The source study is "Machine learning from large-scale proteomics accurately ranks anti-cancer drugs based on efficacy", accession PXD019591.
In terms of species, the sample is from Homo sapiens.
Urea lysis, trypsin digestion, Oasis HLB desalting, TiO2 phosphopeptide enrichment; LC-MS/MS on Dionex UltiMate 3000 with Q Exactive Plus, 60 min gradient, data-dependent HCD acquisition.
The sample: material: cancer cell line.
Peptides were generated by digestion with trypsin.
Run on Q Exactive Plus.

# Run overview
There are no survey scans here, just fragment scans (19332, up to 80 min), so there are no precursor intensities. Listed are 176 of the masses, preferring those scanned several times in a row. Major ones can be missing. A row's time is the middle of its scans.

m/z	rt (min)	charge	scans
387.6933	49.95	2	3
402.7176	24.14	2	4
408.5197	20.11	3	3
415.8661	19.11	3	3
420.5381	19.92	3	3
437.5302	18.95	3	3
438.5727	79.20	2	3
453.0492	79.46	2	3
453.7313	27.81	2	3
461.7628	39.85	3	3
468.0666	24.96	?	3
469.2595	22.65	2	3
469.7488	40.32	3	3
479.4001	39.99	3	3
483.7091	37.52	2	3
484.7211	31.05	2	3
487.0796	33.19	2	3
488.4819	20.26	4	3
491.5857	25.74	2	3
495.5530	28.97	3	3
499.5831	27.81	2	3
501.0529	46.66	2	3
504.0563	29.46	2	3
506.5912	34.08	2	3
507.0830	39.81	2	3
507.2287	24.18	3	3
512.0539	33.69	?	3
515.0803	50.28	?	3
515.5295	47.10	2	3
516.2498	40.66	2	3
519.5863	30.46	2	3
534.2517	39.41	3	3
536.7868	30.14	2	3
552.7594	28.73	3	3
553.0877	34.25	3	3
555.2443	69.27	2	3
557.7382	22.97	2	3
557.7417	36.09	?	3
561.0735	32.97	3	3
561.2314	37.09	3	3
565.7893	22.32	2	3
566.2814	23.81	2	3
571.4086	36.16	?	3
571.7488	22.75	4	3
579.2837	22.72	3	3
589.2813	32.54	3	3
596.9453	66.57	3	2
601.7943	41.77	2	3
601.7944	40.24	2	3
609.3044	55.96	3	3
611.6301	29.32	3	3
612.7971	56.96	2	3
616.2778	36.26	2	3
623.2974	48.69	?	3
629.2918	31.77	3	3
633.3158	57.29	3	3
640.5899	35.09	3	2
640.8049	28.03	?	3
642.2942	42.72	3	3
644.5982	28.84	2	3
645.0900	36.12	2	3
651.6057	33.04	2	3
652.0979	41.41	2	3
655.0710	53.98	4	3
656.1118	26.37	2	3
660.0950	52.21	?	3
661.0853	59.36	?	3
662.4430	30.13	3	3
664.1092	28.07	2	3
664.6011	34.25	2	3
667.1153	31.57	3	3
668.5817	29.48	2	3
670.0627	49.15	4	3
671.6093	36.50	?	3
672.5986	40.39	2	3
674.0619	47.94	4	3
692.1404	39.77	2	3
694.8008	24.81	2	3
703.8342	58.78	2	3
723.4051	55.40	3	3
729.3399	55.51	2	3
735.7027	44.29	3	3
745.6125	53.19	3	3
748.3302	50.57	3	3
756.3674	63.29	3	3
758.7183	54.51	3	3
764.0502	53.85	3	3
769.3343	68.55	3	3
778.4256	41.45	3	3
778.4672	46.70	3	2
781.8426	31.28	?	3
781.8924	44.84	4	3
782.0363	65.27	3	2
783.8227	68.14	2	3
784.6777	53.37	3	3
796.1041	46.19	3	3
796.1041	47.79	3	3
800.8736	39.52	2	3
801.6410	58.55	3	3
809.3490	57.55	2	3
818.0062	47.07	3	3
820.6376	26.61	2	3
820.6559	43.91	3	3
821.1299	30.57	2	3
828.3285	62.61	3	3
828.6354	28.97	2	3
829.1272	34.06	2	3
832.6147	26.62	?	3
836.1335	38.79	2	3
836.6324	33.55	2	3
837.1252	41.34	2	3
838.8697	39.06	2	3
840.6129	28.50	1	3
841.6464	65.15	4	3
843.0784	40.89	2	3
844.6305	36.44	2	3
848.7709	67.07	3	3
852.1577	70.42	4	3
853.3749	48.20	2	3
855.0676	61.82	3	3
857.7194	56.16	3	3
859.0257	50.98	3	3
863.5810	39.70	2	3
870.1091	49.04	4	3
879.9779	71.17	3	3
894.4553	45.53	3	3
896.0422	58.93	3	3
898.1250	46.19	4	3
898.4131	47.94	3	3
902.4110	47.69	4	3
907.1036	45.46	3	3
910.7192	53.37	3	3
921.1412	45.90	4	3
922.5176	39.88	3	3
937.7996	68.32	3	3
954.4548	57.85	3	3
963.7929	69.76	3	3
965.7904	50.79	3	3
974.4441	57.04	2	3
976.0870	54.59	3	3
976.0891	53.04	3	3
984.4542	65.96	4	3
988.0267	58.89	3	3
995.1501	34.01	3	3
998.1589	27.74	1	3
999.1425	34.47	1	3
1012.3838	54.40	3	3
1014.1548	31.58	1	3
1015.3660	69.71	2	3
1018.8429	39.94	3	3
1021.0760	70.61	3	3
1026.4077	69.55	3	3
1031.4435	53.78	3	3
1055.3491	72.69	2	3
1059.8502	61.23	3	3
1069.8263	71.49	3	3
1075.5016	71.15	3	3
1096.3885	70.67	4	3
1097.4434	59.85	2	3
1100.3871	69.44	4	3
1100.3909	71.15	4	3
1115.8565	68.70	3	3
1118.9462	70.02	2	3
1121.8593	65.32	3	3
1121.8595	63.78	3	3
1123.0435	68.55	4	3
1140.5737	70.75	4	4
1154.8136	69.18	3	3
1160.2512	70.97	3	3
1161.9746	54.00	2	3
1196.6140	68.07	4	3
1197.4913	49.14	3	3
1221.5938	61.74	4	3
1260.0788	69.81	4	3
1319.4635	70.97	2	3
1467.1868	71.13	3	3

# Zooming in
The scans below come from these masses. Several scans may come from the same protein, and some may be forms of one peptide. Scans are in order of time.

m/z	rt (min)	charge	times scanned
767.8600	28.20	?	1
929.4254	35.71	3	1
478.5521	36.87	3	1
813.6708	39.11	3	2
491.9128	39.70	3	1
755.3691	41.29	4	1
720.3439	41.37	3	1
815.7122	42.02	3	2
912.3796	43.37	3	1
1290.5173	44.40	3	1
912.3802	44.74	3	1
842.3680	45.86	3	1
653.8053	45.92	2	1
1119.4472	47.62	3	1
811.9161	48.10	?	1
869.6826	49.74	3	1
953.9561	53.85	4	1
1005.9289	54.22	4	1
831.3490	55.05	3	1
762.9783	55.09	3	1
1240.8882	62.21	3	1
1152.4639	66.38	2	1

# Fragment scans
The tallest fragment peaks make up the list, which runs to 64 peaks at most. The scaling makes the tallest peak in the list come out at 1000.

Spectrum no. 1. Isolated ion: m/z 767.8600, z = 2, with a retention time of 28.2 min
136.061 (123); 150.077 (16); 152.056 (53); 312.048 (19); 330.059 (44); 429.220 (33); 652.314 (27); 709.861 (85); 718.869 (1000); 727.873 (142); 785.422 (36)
Assigned peaks:
* 785.422 = y8
* 429.220 = b5
* 652.314 = b8-H3PO4
* 718.869 = p-H3PO4²⁺
Potential peptides:
#1 SAGGRPGS(+79.97)GPQLGTGR (55%)
From: PDZ domain-containing protein GIPC1 (GIPC1, O14908), if the peptide is right

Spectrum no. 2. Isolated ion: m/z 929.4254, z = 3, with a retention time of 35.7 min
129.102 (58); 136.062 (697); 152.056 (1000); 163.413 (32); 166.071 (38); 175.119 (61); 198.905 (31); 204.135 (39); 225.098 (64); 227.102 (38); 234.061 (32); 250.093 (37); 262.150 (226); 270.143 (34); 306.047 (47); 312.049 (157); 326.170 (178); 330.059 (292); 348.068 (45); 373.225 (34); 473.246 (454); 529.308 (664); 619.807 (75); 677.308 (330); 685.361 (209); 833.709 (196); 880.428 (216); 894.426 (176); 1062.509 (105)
Assigned peaks:
* 175.119 = y1 +R
* 262.150 = y2 +S
* 529.308 = y5 +PAV
* 677.308 = y12²⁺
* 833.709 = y23³⁺
* 894.426 = b9
* 1062.509 = b11 +PA
* 685.361 = y7-H3PO4
* 270.143 = b3-H2O
* 326.170 = internal PLD
Potential peptides:
#1 SSLPLDHGSPAQENPESEKSS(+79.97)PAVSR (80%)
#2 SSLPLDHGSPAQENPESEKS(+79.97)SPAVSR (10%)
From: DENN domain-containing protein 4C (DENND4C, Q5VZ89)

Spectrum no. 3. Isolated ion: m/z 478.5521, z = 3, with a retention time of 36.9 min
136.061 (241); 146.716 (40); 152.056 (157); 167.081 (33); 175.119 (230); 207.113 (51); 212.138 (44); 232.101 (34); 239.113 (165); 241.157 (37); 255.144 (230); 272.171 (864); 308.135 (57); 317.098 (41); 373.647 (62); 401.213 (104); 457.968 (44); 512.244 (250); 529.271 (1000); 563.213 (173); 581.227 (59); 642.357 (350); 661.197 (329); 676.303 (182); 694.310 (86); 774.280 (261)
Assigned peaks:
* 175.119 = y1 +R
* 272.171 = y2 +P
* 401.213 = y3 +E
* 529.271 = y4 +Q
* 642.357 = y5 +L
* 239.113 = b2 +TH
* 255.144 = y2-NH3
* 512.244 = y4-NH3
* 308.135 = b3-H3PO4
* 581.227 = b6-H3PO4
* 661.197 = b6-H2O
* 694.310 = b7-H3PO4
* 774.280 = b7-H2O
Potential peptides:
#1 THS(+79.97)EGSLLQEPR (95%)
From: Regulator of G-protein signaling 3 (RGS3, P49796)

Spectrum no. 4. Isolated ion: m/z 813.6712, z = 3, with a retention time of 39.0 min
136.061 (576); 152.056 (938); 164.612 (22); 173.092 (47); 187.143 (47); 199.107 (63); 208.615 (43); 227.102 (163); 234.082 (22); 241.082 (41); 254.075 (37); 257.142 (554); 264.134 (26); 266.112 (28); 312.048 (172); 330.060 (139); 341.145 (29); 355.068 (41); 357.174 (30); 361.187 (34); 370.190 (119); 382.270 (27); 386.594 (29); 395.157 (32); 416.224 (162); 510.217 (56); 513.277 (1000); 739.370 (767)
Assigned peaks:
* 416.224 = y4
* 208.615 = y4²⁺
* 513.277 = y5 +P
* 257.142 = y5²⁺
* 739.370 = y7 +PE
* 370.190 = y7²⁺
* 510.217 = b5
* 361.187 = y7-H2O²⁺
* 241.082 = b2-H2O
* 395.157 = b4-H2O
* 199.107 = internal EP-CO
* 227.102 = internal EP
* 341.145 = internal PDGA
Potential peptides:
#1 EEGPPPPS(+79.97)PDGASSDAEPEPPSGR (30%)
#2 EEGPPPPSPDGASS(+79.97)DAEPEPPSGR (15%)
#3 EEGPPPPSPDGAS(+79.97)SDAEPEPPSGR (10%)
From: Structural maintenance of chromosomes protein 4 (SMC4, Q9NTJ3), if the peptide is right

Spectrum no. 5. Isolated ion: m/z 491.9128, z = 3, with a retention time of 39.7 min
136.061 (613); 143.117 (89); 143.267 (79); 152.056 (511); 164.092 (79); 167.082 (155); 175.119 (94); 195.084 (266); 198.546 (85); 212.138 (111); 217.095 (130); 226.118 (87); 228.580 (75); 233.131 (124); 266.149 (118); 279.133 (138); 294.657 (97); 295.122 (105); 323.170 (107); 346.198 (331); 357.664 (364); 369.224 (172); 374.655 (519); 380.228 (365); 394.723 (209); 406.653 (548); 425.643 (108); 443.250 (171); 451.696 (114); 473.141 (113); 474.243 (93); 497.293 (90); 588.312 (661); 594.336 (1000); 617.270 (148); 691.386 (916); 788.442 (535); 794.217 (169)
Assigned peaks:
* 175.119 = y1 +R
* 369.224 = y3 +PP
* 594.336 = y5 +PQ
* 691.386 = y6 +P
* 346.198 = y6²⁺
* 788.442 = y7 +P
* 394.723 = y7²⁺
* 443.250 = y8²⁺ +P
* 266.149 = b3-H3PO4
* 588.312 = b6-H3PO4
* 226.118 = internal PQ
* 323.170 = internal PPQ
Potential peptides:
#1 VS(+79.97)PPQPPPPQPPR (99%)
From: Isoform 5 of Splicing factor 1 (SF1, Q15637-5)

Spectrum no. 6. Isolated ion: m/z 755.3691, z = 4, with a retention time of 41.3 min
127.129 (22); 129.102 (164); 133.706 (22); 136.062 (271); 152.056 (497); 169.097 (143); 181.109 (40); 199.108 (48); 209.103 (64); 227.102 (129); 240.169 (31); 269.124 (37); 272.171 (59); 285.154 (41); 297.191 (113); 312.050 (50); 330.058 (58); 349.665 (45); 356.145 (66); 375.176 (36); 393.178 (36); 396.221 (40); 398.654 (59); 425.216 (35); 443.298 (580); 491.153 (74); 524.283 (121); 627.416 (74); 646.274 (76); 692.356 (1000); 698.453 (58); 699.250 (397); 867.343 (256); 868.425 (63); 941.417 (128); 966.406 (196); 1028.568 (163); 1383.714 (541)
Assigned peaks:
* 443.298 = y4
* 627.416 = y6 +AI
* 698.453 = y7 +A
* 1028.568 = y11
* 1383.714 = y14 +PEE
* 692.356 = y14²⁺
* 209.103 = b2 +HA
* 699.250 = b6
* 398.654 = b7²⁺ +P
* 867.343 = b8 +A
* 966.406 = b9 +V
* 129.102 = y1-H2O
* 375.176 = b4-H3PO4
* 349.665 = b7-H3PO4²⁺
* 868.425 = b9-H3PO4
* 646.274 = b13-H2O²⁺
* 181.109 = a2
* 169.097 = internal AP
* 199.108 = internal PE-CO
* 227.102 = internal PE
* 285.154 = internal VQG
* 297.191 = internal PAK
* 356.145 = internal PEE
* 396.221 = internal PAVQ
* 491.153 = internal PS(+79.97)PE
Potential peptides:
#1 HAPS(+79.97)PEPAVQGTGVAGVPEESGDAAAIPAKK (90%)
From: Uracil-DNA glycosylase (UNG, P13051)

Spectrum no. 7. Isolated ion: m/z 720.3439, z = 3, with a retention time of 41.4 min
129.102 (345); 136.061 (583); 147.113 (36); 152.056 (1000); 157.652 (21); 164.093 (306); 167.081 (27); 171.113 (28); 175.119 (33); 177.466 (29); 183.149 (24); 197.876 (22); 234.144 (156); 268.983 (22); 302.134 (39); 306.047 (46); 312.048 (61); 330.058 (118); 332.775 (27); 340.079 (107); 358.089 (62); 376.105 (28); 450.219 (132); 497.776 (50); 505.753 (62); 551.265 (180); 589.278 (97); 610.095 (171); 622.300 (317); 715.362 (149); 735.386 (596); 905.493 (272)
Assigned peaks:
* 147.113 = y1 +K
* 234.144 = y2 +S
* 450.219 = y4 +SE
* 551.265 = y5 +T
* 622.300 = y6 +A
* 735.386 = y7 +L
* 905.493 = y9 +GI
* 715.362 = b7
* 129.102 = y1-H2O
* 302.134 = internal TAE
Potential peptides:
#1 KVTAEADSSS(+79.97)PTGILATSESK (70%)
#2 KVTAEADSS(+79.97)SPTGILATSESK (15%)
From: Shootin-1 (SHTN1, A0MZ66), if the peptide is right

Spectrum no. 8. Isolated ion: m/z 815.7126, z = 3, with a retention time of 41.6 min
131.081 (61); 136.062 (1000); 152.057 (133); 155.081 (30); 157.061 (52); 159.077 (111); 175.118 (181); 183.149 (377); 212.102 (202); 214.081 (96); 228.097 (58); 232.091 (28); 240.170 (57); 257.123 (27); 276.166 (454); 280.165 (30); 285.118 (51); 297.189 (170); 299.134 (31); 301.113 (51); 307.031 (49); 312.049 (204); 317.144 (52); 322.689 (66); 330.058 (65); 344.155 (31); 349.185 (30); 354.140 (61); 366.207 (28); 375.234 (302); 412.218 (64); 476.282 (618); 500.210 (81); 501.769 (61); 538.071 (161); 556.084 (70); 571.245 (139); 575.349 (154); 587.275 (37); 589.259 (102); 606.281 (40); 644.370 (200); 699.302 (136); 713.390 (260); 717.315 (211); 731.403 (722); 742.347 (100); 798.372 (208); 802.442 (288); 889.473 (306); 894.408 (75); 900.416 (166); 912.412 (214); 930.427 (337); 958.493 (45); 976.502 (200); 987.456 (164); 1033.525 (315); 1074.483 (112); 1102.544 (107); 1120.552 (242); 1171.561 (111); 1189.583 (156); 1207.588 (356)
Assigned peaks:
* 175.118 = y1 +R
* 276.166 = y2 +T
* 375.234 = y3 +V
* 476.282 = y4 +T
* 575.349 = y5 +V
* 742.347 = y6 +S(+79.97)
* 900.416 = y8 +AS
* 987.456 = y9 +S
* 1074.483 = y10 +S
* 159.077 = b2 +AS
* 317.144 = b4 +AS
* 589.259 = b8
* 717.315 = b9 +Q
* 930.427 = b12 +VGG
* 644.370 = y6-H3PO4
* 322.689 = y6-H3PO4²⁺
* 731.403 = y7-H3PO4
* 366.207 = y7-H3PO4²⁺
* 802.442 = y8-H3PO4
* 889.473 = y9-H3PO4
* 976.502 = y10-H3PO4
* 1033.525 = y11-H3PO4
* 1120.552 = y12-H3PO4
* 1207.588 = y13-H3PO4
* 212.102 = b3-H2O
* 299.134 = b4-H2O
* 500.210 = b7-H2O
* 571.245 = b8-H2O
* 699.302 = b9-H2O
* 798.372 = b10-H2O
* 912.412 = b12-H2O
* 131.081 = a2
* 155.081 = internal GP
* 214.081 = internal SGS-H2O
* 232.091 = internal SGS
* 257.123 = internal GAQ
* 344.155 = internal SGAQ
Potential peptides:
#1 ASASGSGAQVGGPISSGSSASS(+79.97)VTVTR (99%)
From: Prelamin-A/C (LMNA, P02545)

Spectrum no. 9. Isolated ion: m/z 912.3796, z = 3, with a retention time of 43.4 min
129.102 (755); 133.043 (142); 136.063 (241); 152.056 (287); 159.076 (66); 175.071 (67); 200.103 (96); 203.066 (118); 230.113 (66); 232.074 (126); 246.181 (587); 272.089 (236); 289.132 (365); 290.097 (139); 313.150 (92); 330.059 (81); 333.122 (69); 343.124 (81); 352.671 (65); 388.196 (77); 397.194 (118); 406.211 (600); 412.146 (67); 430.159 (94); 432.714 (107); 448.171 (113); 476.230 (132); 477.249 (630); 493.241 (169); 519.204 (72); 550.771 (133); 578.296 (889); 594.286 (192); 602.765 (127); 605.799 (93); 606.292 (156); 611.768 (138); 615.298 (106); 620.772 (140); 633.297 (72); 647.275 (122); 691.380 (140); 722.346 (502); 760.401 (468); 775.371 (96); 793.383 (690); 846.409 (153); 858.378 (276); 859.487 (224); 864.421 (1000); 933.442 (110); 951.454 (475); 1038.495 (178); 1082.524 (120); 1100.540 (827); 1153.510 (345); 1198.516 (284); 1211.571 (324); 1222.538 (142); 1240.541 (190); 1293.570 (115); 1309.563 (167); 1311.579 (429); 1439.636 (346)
Assigned peaks:
* 246.181 = y2 +KV
* 406.211 = y3 +C(+57.02)
* 477.249 = y4 +A
* 578.296 = y5 +T
* 691.380 = y6 +L
* 858.378 = y7 +S(+79.97)
* 493.241 = b5
* 594.286 = b6 +T
* 722.346 = b7 +Q
* 793.383 = b8 +A
* 397.194 = b8²⁺
* 864.421 = b9 +A
* 432.714 = b9²⁺
* 951.454 = b10 +S
* 476.230 = b10²⁺
* 1153.510 = b12 +SD
* 1240.541 = b13 +S
* 620.772 = b13²⁺
* 1311.579 = b14 +A
* 1439.636 = b15 +Q
* 760.401 = y7-H3PO4
* 1198.516 = y11-H3PO4
* 313.150 = b4-NH3
* 289.132 = b6-NH3²⁺
* 352.671 = b7-H2O²⁺
* 775.371 = b8-H2O
* 846.409 = b9-H2O
* 933.442 = b10-H2O
* 1222.538 = b13-H2O
* 611.768 = b13-H2O²⁺
* 1293.570 = b14-H2O
* 159.076 = internal AS
* 175.071 = internal SS
* 200.103 = internal QA
* 203.066 = internal SD
* 230.113 = internal TQ
* 232.074 = internal AC(+57.02)
* 272.089 = internal SSD-H2O
* 290.097 = internal SSD
* 333.122 = internal TAC(+57.02)
* 133.043 = immonium C(cam)
Potential peptides:
#1 KGGSYTQAASSDSAQGS(+79.97)DVS(+79.97)LTAC(+57.02)KV (99%)
From: HLA class I histocompatibility antigen, A alpha chain (HLA-A, P04439)

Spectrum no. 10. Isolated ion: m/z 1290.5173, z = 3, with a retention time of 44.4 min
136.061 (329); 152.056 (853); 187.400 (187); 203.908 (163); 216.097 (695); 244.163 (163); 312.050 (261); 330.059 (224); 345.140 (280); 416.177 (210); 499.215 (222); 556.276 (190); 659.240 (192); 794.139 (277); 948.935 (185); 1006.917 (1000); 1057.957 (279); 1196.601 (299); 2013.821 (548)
Assigned peaks:
* 244.163 = y2 +PK
* 1196.601 = y10
* 2013.821 = y17
* 1057.957 = y18²⁺ +T
* 216.097 = b2 +SQ
* 345.140 = b3 +E
* 416.177 = b4 +A
* 499.215 = b5-H2O
* 659.240 = b6-H2O
Potential peptides:
#1 SQEATC(+57.02)PS(+79.97)PASSGASQETPNEC(+57.02)SDDFGEFQSEKPK (25%)
#2 SQEATC(+57.02)PSPASSGAS(+79.97)QETPNEC(+57.02)SDDFGEFQSEKPK (10%)
#3 SQEATC(+57.02)PSPAS(+79.97)SGASQETPNEC(+57.02)SDDFGEFQSEKPK (10%)
#4 SQEATC(+57.02)PSPASS(+79.97)GASQETPNEC(+57.02)SDDFGEFQSEKPK (10%)
From: Synergin gamma (SYNRG, Q9UMZ2), if the peptide is right

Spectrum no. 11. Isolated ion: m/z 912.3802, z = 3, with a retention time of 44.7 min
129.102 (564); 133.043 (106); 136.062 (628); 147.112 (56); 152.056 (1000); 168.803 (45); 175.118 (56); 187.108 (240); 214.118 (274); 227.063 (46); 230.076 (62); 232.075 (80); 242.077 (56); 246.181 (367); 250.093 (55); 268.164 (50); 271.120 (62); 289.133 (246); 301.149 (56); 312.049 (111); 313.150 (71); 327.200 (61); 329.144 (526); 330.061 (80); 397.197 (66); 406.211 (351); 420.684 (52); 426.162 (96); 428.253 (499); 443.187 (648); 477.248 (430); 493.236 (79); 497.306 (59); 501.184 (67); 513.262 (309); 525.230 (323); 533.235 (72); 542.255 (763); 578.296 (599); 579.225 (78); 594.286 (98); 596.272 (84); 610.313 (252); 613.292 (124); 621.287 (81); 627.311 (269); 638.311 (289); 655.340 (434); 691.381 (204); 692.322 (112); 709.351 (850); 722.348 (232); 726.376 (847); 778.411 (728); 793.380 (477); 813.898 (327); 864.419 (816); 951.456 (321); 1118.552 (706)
Same precursor as scan 9. A modification may sit on another residue here, which would move the fragments between the two sites. Recurring here: scan 9's b8²⁺, b9, b10, y2, y3, y4, y5 and y6.
Assigned peaks:
* 246.181 = y2 +KV
* 406.211 = y3 +C(+57.02)
* 477.248 = y4 +A
* 578.296 = y5 +T
* 691.381 = y6 +L
* 778.411 = y7 +S
* 493.236 = b5
* 594.286 = b6 +T
* 722.348 = b7 +Q
* 793.380 = b8 +A
* 397.197 = b8²⁺
* 864.419 = b9 +A
* 951.456 = b10 +S
* 1118.552 = y11-H3PO4
* 313.150 = b4-NH3
* 289.133 = b6-NH3²⁺
* 301.149 = internal TQA
* 133.043 = immonium C(cam)
Potential peptides:
#1 KGGSYTQAASSDS(+79.97)AQGS(+79.97)DVSLTAC(+57.02)KV (50%)
#2 KGGSYTQAASS(+79.97)DSAQGS(+79.97)DVSLTAC(+57.02)KV (40%)
From: HLA class I histocompatibility antigen, A alpha chain (HLA-A, P04439)

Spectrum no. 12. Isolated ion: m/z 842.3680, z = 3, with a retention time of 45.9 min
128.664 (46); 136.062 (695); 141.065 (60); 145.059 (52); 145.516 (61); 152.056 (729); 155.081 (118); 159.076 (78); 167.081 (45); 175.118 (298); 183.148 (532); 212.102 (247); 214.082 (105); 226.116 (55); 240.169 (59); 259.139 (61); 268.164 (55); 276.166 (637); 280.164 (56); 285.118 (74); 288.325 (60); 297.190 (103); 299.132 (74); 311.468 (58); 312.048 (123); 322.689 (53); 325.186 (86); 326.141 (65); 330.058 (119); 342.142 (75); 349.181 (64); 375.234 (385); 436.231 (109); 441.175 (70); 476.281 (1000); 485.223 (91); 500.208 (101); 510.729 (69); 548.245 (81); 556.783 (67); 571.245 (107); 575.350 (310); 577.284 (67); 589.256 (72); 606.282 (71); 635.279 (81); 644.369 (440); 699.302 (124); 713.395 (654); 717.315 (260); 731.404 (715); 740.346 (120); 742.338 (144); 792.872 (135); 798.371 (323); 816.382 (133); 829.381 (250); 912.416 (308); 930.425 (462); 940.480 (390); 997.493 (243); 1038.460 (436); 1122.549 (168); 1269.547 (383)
Assigned peaks:
* 175.118 = y1 +R
* 276.166 = y2 +T
* 375.234 = y3 +V
* 476.281 = y4 +T
* 575.350 = y5 +V
* 829.381 = y7 +SS(+79.97)
* 159.076 = b2 +AS
* 589.256 = b8
* 717.315 = b9 +Q
* 816.382 = b10 +V
* 930.425 = b12 +GG
* 259.139 = y2-NH3
* 644.369 = y6-H3PO4
* 322.689 = y6-H3PO4²⁺
* 731.404 = y7-H3PO4
* 485.223 = y9-H2O²⁺
* 141.065 = b2-H2O
* 212.102 = b3-H2O
* 299.132 = b4-H2O
* 500.208 = b7-H2O
* 571.245 = b8-H2O
* 699.302 = b9-H2O
* 798.371 = b10-H2O
* 912.416 = b12-H2O
* 1122.549 = b14-H2O
* 145.059 = internal SG
* 155.081 = internal GP
* 268.164 = internal GPI
* 325.186 = internal GGPI
Potential peptides:
#1 ASASGSGAQVGGPISS(+79.97)GSSASS(+79.97)VTVTR (25%)
#2 ASASGSGAQVGGPISSGS(+79.97)SASS(+79.97)VTVTR (25%)
#3 ASASGSGAQVGGPISSGSS(+79.97)ASS(+79.97)VTVTR (20%)
#4 ASASGSGAQVGGPIS(+79.97)SGSSASS(+79.97)VTVTR (15%)
From: Prelamin-A/C (LMNA, P02545)

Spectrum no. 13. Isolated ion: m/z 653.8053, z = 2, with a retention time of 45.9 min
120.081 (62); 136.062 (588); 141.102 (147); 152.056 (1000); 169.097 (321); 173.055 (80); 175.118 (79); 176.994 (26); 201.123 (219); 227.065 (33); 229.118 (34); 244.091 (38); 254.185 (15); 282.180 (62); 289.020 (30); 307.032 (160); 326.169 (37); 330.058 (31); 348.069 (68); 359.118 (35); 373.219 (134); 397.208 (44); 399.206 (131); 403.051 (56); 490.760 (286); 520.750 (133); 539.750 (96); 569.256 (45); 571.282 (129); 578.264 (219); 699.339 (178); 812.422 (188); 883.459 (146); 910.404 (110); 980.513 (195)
Assigned peaks:
* 175.118 = y1 +R
* 373.219 = y3 +PT
* 910.404 = y7
* 539.750 = y9²⁺ +PA
* 229.118 = b2 +DL
* 326.169 = b3 +P
* 397.208 = b4 +A
* 571.282 = y5-H3PO4
* 699.339 = y6-H3PO4
* 812.422 = y7-H3PO4
* 883.459 = y8-H3PO4
* 980.513 = y9-H3PO4
* 490.760 = y9-H3PO4²⁺
* 201.123 = a2
* 282.180 = internal LPA
Potential peptides:
#1 DLPAIQES(+79.97)PTR (99%)
From: Regulator of G-protein signaling 3 (RGS3, P49796)

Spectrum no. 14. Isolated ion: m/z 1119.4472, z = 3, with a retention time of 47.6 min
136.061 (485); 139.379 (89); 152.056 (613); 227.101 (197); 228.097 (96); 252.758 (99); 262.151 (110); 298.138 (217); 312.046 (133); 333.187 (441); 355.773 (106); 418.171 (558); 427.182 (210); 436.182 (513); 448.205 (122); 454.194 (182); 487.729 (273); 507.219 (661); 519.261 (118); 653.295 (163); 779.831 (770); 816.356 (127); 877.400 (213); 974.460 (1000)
Assigned peaks:
* 262.151 = y2 +SR
* 333.187 = y3 +A
* 519.261 = y5 +AD
* 877.400 = y9
* 974.460 = y10 +P
* 487.729 = y10²⁺
* 454.194 = b5
* 653.295 = b7 +AQ
* 816.356 = b8 +Y
* 779.831 = y16-H3PO4²⁺
* 436.182 = b5-H2O
* 507.219 = b6-H2O
* 227.101 = internal PE
* 298.138 = internal PEA
* 427.182 = internal PEAE
Potential peptides:
#1 (-17.03)-QPGSTAQYDAGAGSPEAEPTDSDS(+79.97)PPSSSADASR (60%)
#2 (-17.03)-QPGSTAQYDAGAGSPEAEPTDS(+79.97)DSPPSSSADASR (15%)
#3 (-17.03)-QPGSTAQYDAGAGSPEAEPT(+79.97)DSDSPPSSSADASR (10%)
From: Cyclin-G-associated kinase (GAK, O14976)

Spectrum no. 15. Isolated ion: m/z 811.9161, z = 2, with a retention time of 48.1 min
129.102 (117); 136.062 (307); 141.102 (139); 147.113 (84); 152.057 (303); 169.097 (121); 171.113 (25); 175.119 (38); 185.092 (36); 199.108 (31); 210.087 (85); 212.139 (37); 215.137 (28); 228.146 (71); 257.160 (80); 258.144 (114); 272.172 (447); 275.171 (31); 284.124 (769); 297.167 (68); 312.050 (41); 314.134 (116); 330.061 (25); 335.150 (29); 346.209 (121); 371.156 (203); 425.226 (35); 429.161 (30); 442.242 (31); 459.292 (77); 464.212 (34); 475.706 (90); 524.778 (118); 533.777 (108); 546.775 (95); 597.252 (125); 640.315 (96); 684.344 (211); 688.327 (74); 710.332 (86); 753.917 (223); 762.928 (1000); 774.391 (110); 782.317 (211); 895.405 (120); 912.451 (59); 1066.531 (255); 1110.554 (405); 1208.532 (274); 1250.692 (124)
Assigned peaks:
* 147.113 = y1 +K
* 275.171 = y2 +Q
* 346.209 = y3 +A
* 459.292 = y4 +L
* 228.146 = b2 +RA
* 475.706 = b8²⁺
* 129.102 = y1-H2O
* 257.160 = y2-H2O
* 258.144 = y2-NH3
* 297.167 = b3-H3PO4
* 425.226 = b4-H3PO4
* 1250.692 = b12-H3PO4
* 762.928 = p-H3PO4²⁺
Potential peptides:
#1 RAS(+79.97)QEANLLTLAQK (95%)
#2 RASQEANLLT(+79.97)LAQK (5%)
From: Mitotic deacetylase-associated SANT domain protein (MIDEAS, Q6PJG2)

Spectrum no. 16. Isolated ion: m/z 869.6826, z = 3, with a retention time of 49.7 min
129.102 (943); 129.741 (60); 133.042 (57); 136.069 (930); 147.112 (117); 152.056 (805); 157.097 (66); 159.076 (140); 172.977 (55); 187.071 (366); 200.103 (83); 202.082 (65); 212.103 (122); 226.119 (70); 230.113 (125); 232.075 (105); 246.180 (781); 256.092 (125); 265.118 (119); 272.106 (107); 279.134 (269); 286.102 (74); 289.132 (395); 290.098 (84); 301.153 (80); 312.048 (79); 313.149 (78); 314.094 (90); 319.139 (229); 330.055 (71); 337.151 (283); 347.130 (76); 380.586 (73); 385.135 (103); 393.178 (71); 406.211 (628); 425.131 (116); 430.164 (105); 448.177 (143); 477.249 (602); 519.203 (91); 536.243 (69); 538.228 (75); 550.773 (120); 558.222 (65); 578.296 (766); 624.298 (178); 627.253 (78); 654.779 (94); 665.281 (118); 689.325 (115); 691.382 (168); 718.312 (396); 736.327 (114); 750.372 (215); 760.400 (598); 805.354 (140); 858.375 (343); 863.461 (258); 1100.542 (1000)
Against scan 9, the neutral mass is about 128.09 Da lighter. Recurring here: scan 9's y2, y3, y4, y5, y6 and y7. Shifted by that mass: scan 9's b8 to 665.281 (b7 here), b9 to 736.327 (b8 here).
Assigned peaks:
* 246.180 = y2 +KV
* 406.211 = y3 +C(+57.02)
* 477.249 = y4 +A
* 578.296 = y5 +T
* 691.382 = y6 +L
* 858.375 = y7 +S(+79.97)
* 202.082 = b3 +GGS
* 665.281 = b7
* 736.327 = b8 +A
* 760.400 = y7-H3PO4
* 347.130 = b4-H2O
* 448.177 = b5-H2O
* 718.312 = b8-H2O
* 805.354 = b9-H2O
* 212.103 = internal AAS-H2O
* 230.113 = internal AAS
* 290.098 = internal SSD
* 301.153 = internal TQA
* 393.178 = internal YTQ
* 133.042 = immonium C(cam)
Potential peptides:
#1 GGSYTQAASSDSAQGS(+79.97)DVS(+79.97)LTAC(+57.02)KV (75%)
#2 GGSYTQAASSDS(+79.97)AQGSDVS(+79.97)LTAC(+57.02)KV (5%)
From: HLA class I histocompatibility antigen, A alpha chain (HLA-A, P04439), if the peptide is right

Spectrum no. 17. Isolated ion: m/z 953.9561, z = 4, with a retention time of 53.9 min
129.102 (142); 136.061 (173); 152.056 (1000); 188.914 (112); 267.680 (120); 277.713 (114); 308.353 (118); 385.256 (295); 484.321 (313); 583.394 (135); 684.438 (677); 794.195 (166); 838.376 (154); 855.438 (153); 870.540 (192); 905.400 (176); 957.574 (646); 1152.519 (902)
Assigned peaks:
* 385.256 = y3 +PLR
* 484.321 = y4 +V
* 583.394 = y5 +V
* 684.438 = y6 +T
* 870.540 = y8 +SV
* 957.574 = y9 +S
* 905.400 = b9-H2O
Potential peptides:
#1 NTAAEEHVAQGDATLEHSTNLDSS(+79.97)PSLSSVTVVPLR (25%)
#2 NT(+79.97)AAEEHVAQGDATLEHSTNLDSSPSLSSVTVVPLR (10%)
#3 NTAAEEHVAQGDATLEHSTNLDS(+79.97)SPSLSSVTVVPLR (5%)
From: Biorientation of chromosomes in cell division protein 1-like 1 (BOD1L1, Q8NFC6), if the peptide is right

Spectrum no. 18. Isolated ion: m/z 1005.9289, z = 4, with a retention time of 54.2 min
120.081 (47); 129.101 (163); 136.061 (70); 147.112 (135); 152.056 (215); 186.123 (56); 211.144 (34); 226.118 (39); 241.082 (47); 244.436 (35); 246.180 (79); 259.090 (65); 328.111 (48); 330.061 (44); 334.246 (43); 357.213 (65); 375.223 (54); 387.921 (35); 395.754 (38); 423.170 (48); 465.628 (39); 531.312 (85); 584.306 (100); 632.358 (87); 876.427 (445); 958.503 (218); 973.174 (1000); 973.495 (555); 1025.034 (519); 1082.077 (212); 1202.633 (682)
Assigned peaks:
* 147.112 = y1 +K
* 246.180 = y2 +V
* 375.223 = y3 +E
* 531.312 = y5 +GV
* 632.358 = y6 +T
* 876.427 = y8 +DE
* 584.306 = b6
* 129.101 = y1-H2O
* 357.213 = y3-H2O
Potential peptides:
#1 VQGEAVS(+79.97)NIQENTQT(+79.97)PTVQEESEEEEVDETGVEVK (15%)
#2 VQGEAVSNIQENTQT(+79.97)PTVQEES(+79.97)EEEEVDETGVEVK (15%)
#3 VQGEAVSNIQENT(+79.97)QT(+79.97)PTVQEESEEEEVDETGVEVK (5%)
#4 VQGEAVSNIQENTQT(+79.97)PT(+79.97)VQEESEEEEVDETGVEVK (5%)
From: Nascent polypeptide-associated complex subunit alpha (NACA, Q13765), if the peptide is right

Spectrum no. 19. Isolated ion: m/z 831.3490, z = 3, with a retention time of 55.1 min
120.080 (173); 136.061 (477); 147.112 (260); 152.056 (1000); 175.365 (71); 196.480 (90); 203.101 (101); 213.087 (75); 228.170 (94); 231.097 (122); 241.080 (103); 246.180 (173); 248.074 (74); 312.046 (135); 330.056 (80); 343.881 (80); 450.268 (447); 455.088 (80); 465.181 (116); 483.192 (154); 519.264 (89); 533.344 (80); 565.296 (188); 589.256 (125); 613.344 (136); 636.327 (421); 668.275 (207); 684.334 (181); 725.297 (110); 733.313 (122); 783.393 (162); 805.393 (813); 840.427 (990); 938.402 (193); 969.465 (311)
Assigned peaks:
* 147.112 = y1 +K
* 246.180 = y2 +V
* 450.268 = y4 +GF
* 565.296 = y5 +D
* 636.327 = y6 +A
* 783.393 = y7 +F
* 840.427 = y8 +G
* 969.465 = y9 +E
* 228.170 = y2-H2O
* 483.192 = b8-H3PO4
* 668.275 = b11-H3PO4
* 725.297 = b12-H3PO4
* 938.402 = b15-H3PO4
* 203.101 = internal TE-CO
* 213.087 = internal TE-H2O
* 231.097 = internal TE
* 120.080 = immonium F
Potential peptides:
#1 GGGS(+79.97)GGGAGGAGGGVTEEQEGFADGFVK (85%)
From: Transcription factor JunB (JUNB, P17275)

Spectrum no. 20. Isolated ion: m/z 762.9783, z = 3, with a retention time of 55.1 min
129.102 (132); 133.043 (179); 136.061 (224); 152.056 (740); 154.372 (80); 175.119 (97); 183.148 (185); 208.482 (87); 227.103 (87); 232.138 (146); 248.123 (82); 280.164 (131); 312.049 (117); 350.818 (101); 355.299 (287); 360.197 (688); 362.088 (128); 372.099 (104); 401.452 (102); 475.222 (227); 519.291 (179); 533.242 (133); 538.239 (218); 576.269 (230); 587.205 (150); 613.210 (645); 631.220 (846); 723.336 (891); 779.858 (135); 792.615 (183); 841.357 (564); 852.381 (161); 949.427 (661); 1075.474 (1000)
Assigned peaks:
* 175.119 = y1 +R
* 232.138 = y2 +G
* 360.197 = y3 +Q
* 475.222 = y4 +D
* 576.269 = y5 +T
* 723.336 = y6 +F
* 852.381 = y7 +E
* 949.427 = y8 +P
* 362.088 = b3 +HGS(+79.97)
* 631.220 = b6 +PTA
* 841.357 = b8 +PI
* 1075.474 = y10-H3PO4
* 538.239 = y10-H3PO4²⁺
* 779.858 = y14-H3PO4²⁺
* 533.242 = b6-H3PO4
* 613.210 = b6-H2O
* 227.103 = internal PE
* 133.043 = immonium C(cam)
Potential peptides:
#1 HGS(+79.97)PTAPIC(+57.02)LGS(+79.97)PEFTDQGR (98%)
From: Pleckstrin homology domain-containing family A member 7 (PLEKHA7, Q6IQ23)

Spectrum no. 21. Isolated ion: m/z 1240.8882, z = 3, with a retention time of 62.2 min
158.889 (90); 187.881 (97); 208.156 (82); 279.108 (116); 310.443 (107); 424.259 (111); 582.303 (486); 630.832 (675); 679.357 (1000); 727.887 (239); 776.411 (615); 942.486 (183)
Assigned peaks: no assignments
Potential peptides: no confident match

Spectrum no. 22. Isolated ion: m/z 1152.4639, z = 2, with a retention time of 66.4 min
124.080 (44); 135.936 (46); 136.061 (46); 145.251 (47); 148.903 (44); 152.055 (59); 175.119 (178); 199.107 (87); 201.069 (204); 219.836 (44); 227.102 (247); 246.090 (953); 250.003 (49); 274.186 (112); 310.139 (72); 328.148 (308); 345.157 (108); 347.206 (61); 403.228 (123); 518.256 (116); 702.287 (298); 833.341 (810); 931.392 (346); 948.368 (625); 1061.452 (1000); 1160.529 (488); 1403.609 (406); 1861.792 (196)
Assigned peaks:
* 175.119 = y1 +R
* 274.186 = y2 +V
* 403.228 = y3 +E
* 518.256 = y4 +D
* 246.090 = b2 +MN
* 345.157 = b3 +V
* 833.341 = y7-H3PO4
* 948.368 = y8-H3PO4
* 1061.452 = y9-H3PO4
* 1160.529 = y10-H3PO4
* 1403.609 = y12-H3PO4
* 1861.792 = y16-H3PO4
* 931.392 = y16-H3PO4²⁺
* 199.107 = internal PE-CO
* 227.102 = internal PE
* 310.139 = internal PET-H2O
* 328.148 = internal PET
Potential peptides:
#1 MNVPETMNEVLDMS(+79.97)DDEVR (99%)
From: Isoform 2 of Ankyrin-3 (ANK3, Q12955-4) (or a close relative)

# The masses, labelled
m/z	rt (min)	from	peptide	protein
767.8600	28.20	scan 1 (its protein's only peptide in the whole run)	SAGGRPGS(+79.97)GPQLGTGR (uncertain)	GIPC1, if the peptide is right (rests on one peptide)
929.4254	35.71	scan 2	SSLPLDHGSPAQENPESEKSS(+79.97)PAVSR (site uncertain)	DENND4C
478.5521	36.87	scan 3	THS(+79.97)EGSLLQEPR	RGS3
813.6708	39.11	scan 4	EEGPPPPS(+79.97)PDGASSDAEPEPPSGR (only a guess)	SMC4, if the peptide is right
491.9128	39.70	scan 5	VS(+79.97)PPQPPPPQPPR	SF1
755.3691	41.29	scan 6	HAPS(+79.97)PEPAVQGTGVAGVPEESGDAAAIPAKK	UNG
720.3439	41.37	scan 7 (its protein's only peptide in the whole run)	KVTAEADSSS(+79.97)PTGILATSESK (uncertain)	SHTN1, if the peptide is right (rests on one peptide)
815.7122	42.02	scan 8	ASASGSGAQVGGPISSGSSASS(+79.97)VTVTR	LMNA
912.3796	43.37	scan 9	KGGSYTQAASSDSAQGS(+79.97)DVS(+79.97)LTAC(+57.02)KV	HLA-A
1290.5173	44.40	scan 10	SQEATC(+57.02)PS(+79.97)PASSGASQETPNEC(+57.02)SDDFGEFQSEKPK (only a guess)	SYNRG, if the peptide is right
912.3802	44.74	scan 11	KGGSYTQAASSDS(+79.97)AQGS(+79.97)DVSLTAC(+57.02)KV (site uncertain)	HLA-A
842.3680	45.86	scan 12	ASASGSGAQVGGPISS(+79.97)GSSASS(+79.97)VTVTR (site uncertain)	LMNA
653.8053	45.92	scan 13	DLPAIQES(+79.97)PTR	RGS3
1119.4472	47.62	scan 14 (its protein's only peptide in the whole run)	(-17.03)-QPGSTAQYDAGAGSPEAEPTDSDS(+79.97)PPSSSADASR (site uncertain)	GAK (rests on one peptide)
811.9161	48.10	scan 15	RAS(+79.97)QEANLLTLAQK (site uncertain)	MIDEAS
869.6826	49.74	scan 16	GGSYTQAASSDSAQGS(+79.97)DVS(+79.97)LTAC(+57.02)KV (uncertain)	HLA-A, if the peptide is right
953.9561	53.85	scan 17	NTAAEEHVAQGDATLEHSTNLDSS(+79.97)PSLSSVTVVPLR (only a guess)	BOD1L1, if the peptide is right
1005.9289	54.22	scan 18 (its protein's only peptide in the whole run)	VQGEAVS(+79.97)NIQENTQT(+79.97)PTVQEESEEEEVDETGVEVK (only a guess)	NACA, if the peptide is right (rests on one peptide)
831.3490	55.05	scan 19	GGGS(+79.97)GGGAGGAGGGVTEEQEGFADGFVK	JUNB
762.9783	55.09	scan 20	HGS(+79.97)PTAPIC(+57.02)LGS(+79.97)PEFTDQGR	PLEKHA7
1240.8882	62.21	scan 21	no label	-
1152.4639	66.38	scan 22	MNVPETMNEVLDMS(+79.97)DDEVR	ANK3 (or a close relative)

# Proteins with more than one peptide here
- Scans 3 and 13: 2 peptides of Regulator of G-protein signaling 3 (RGS3, P49796). These scans cover residues 799-809 and 941-952 of its 1198 residues.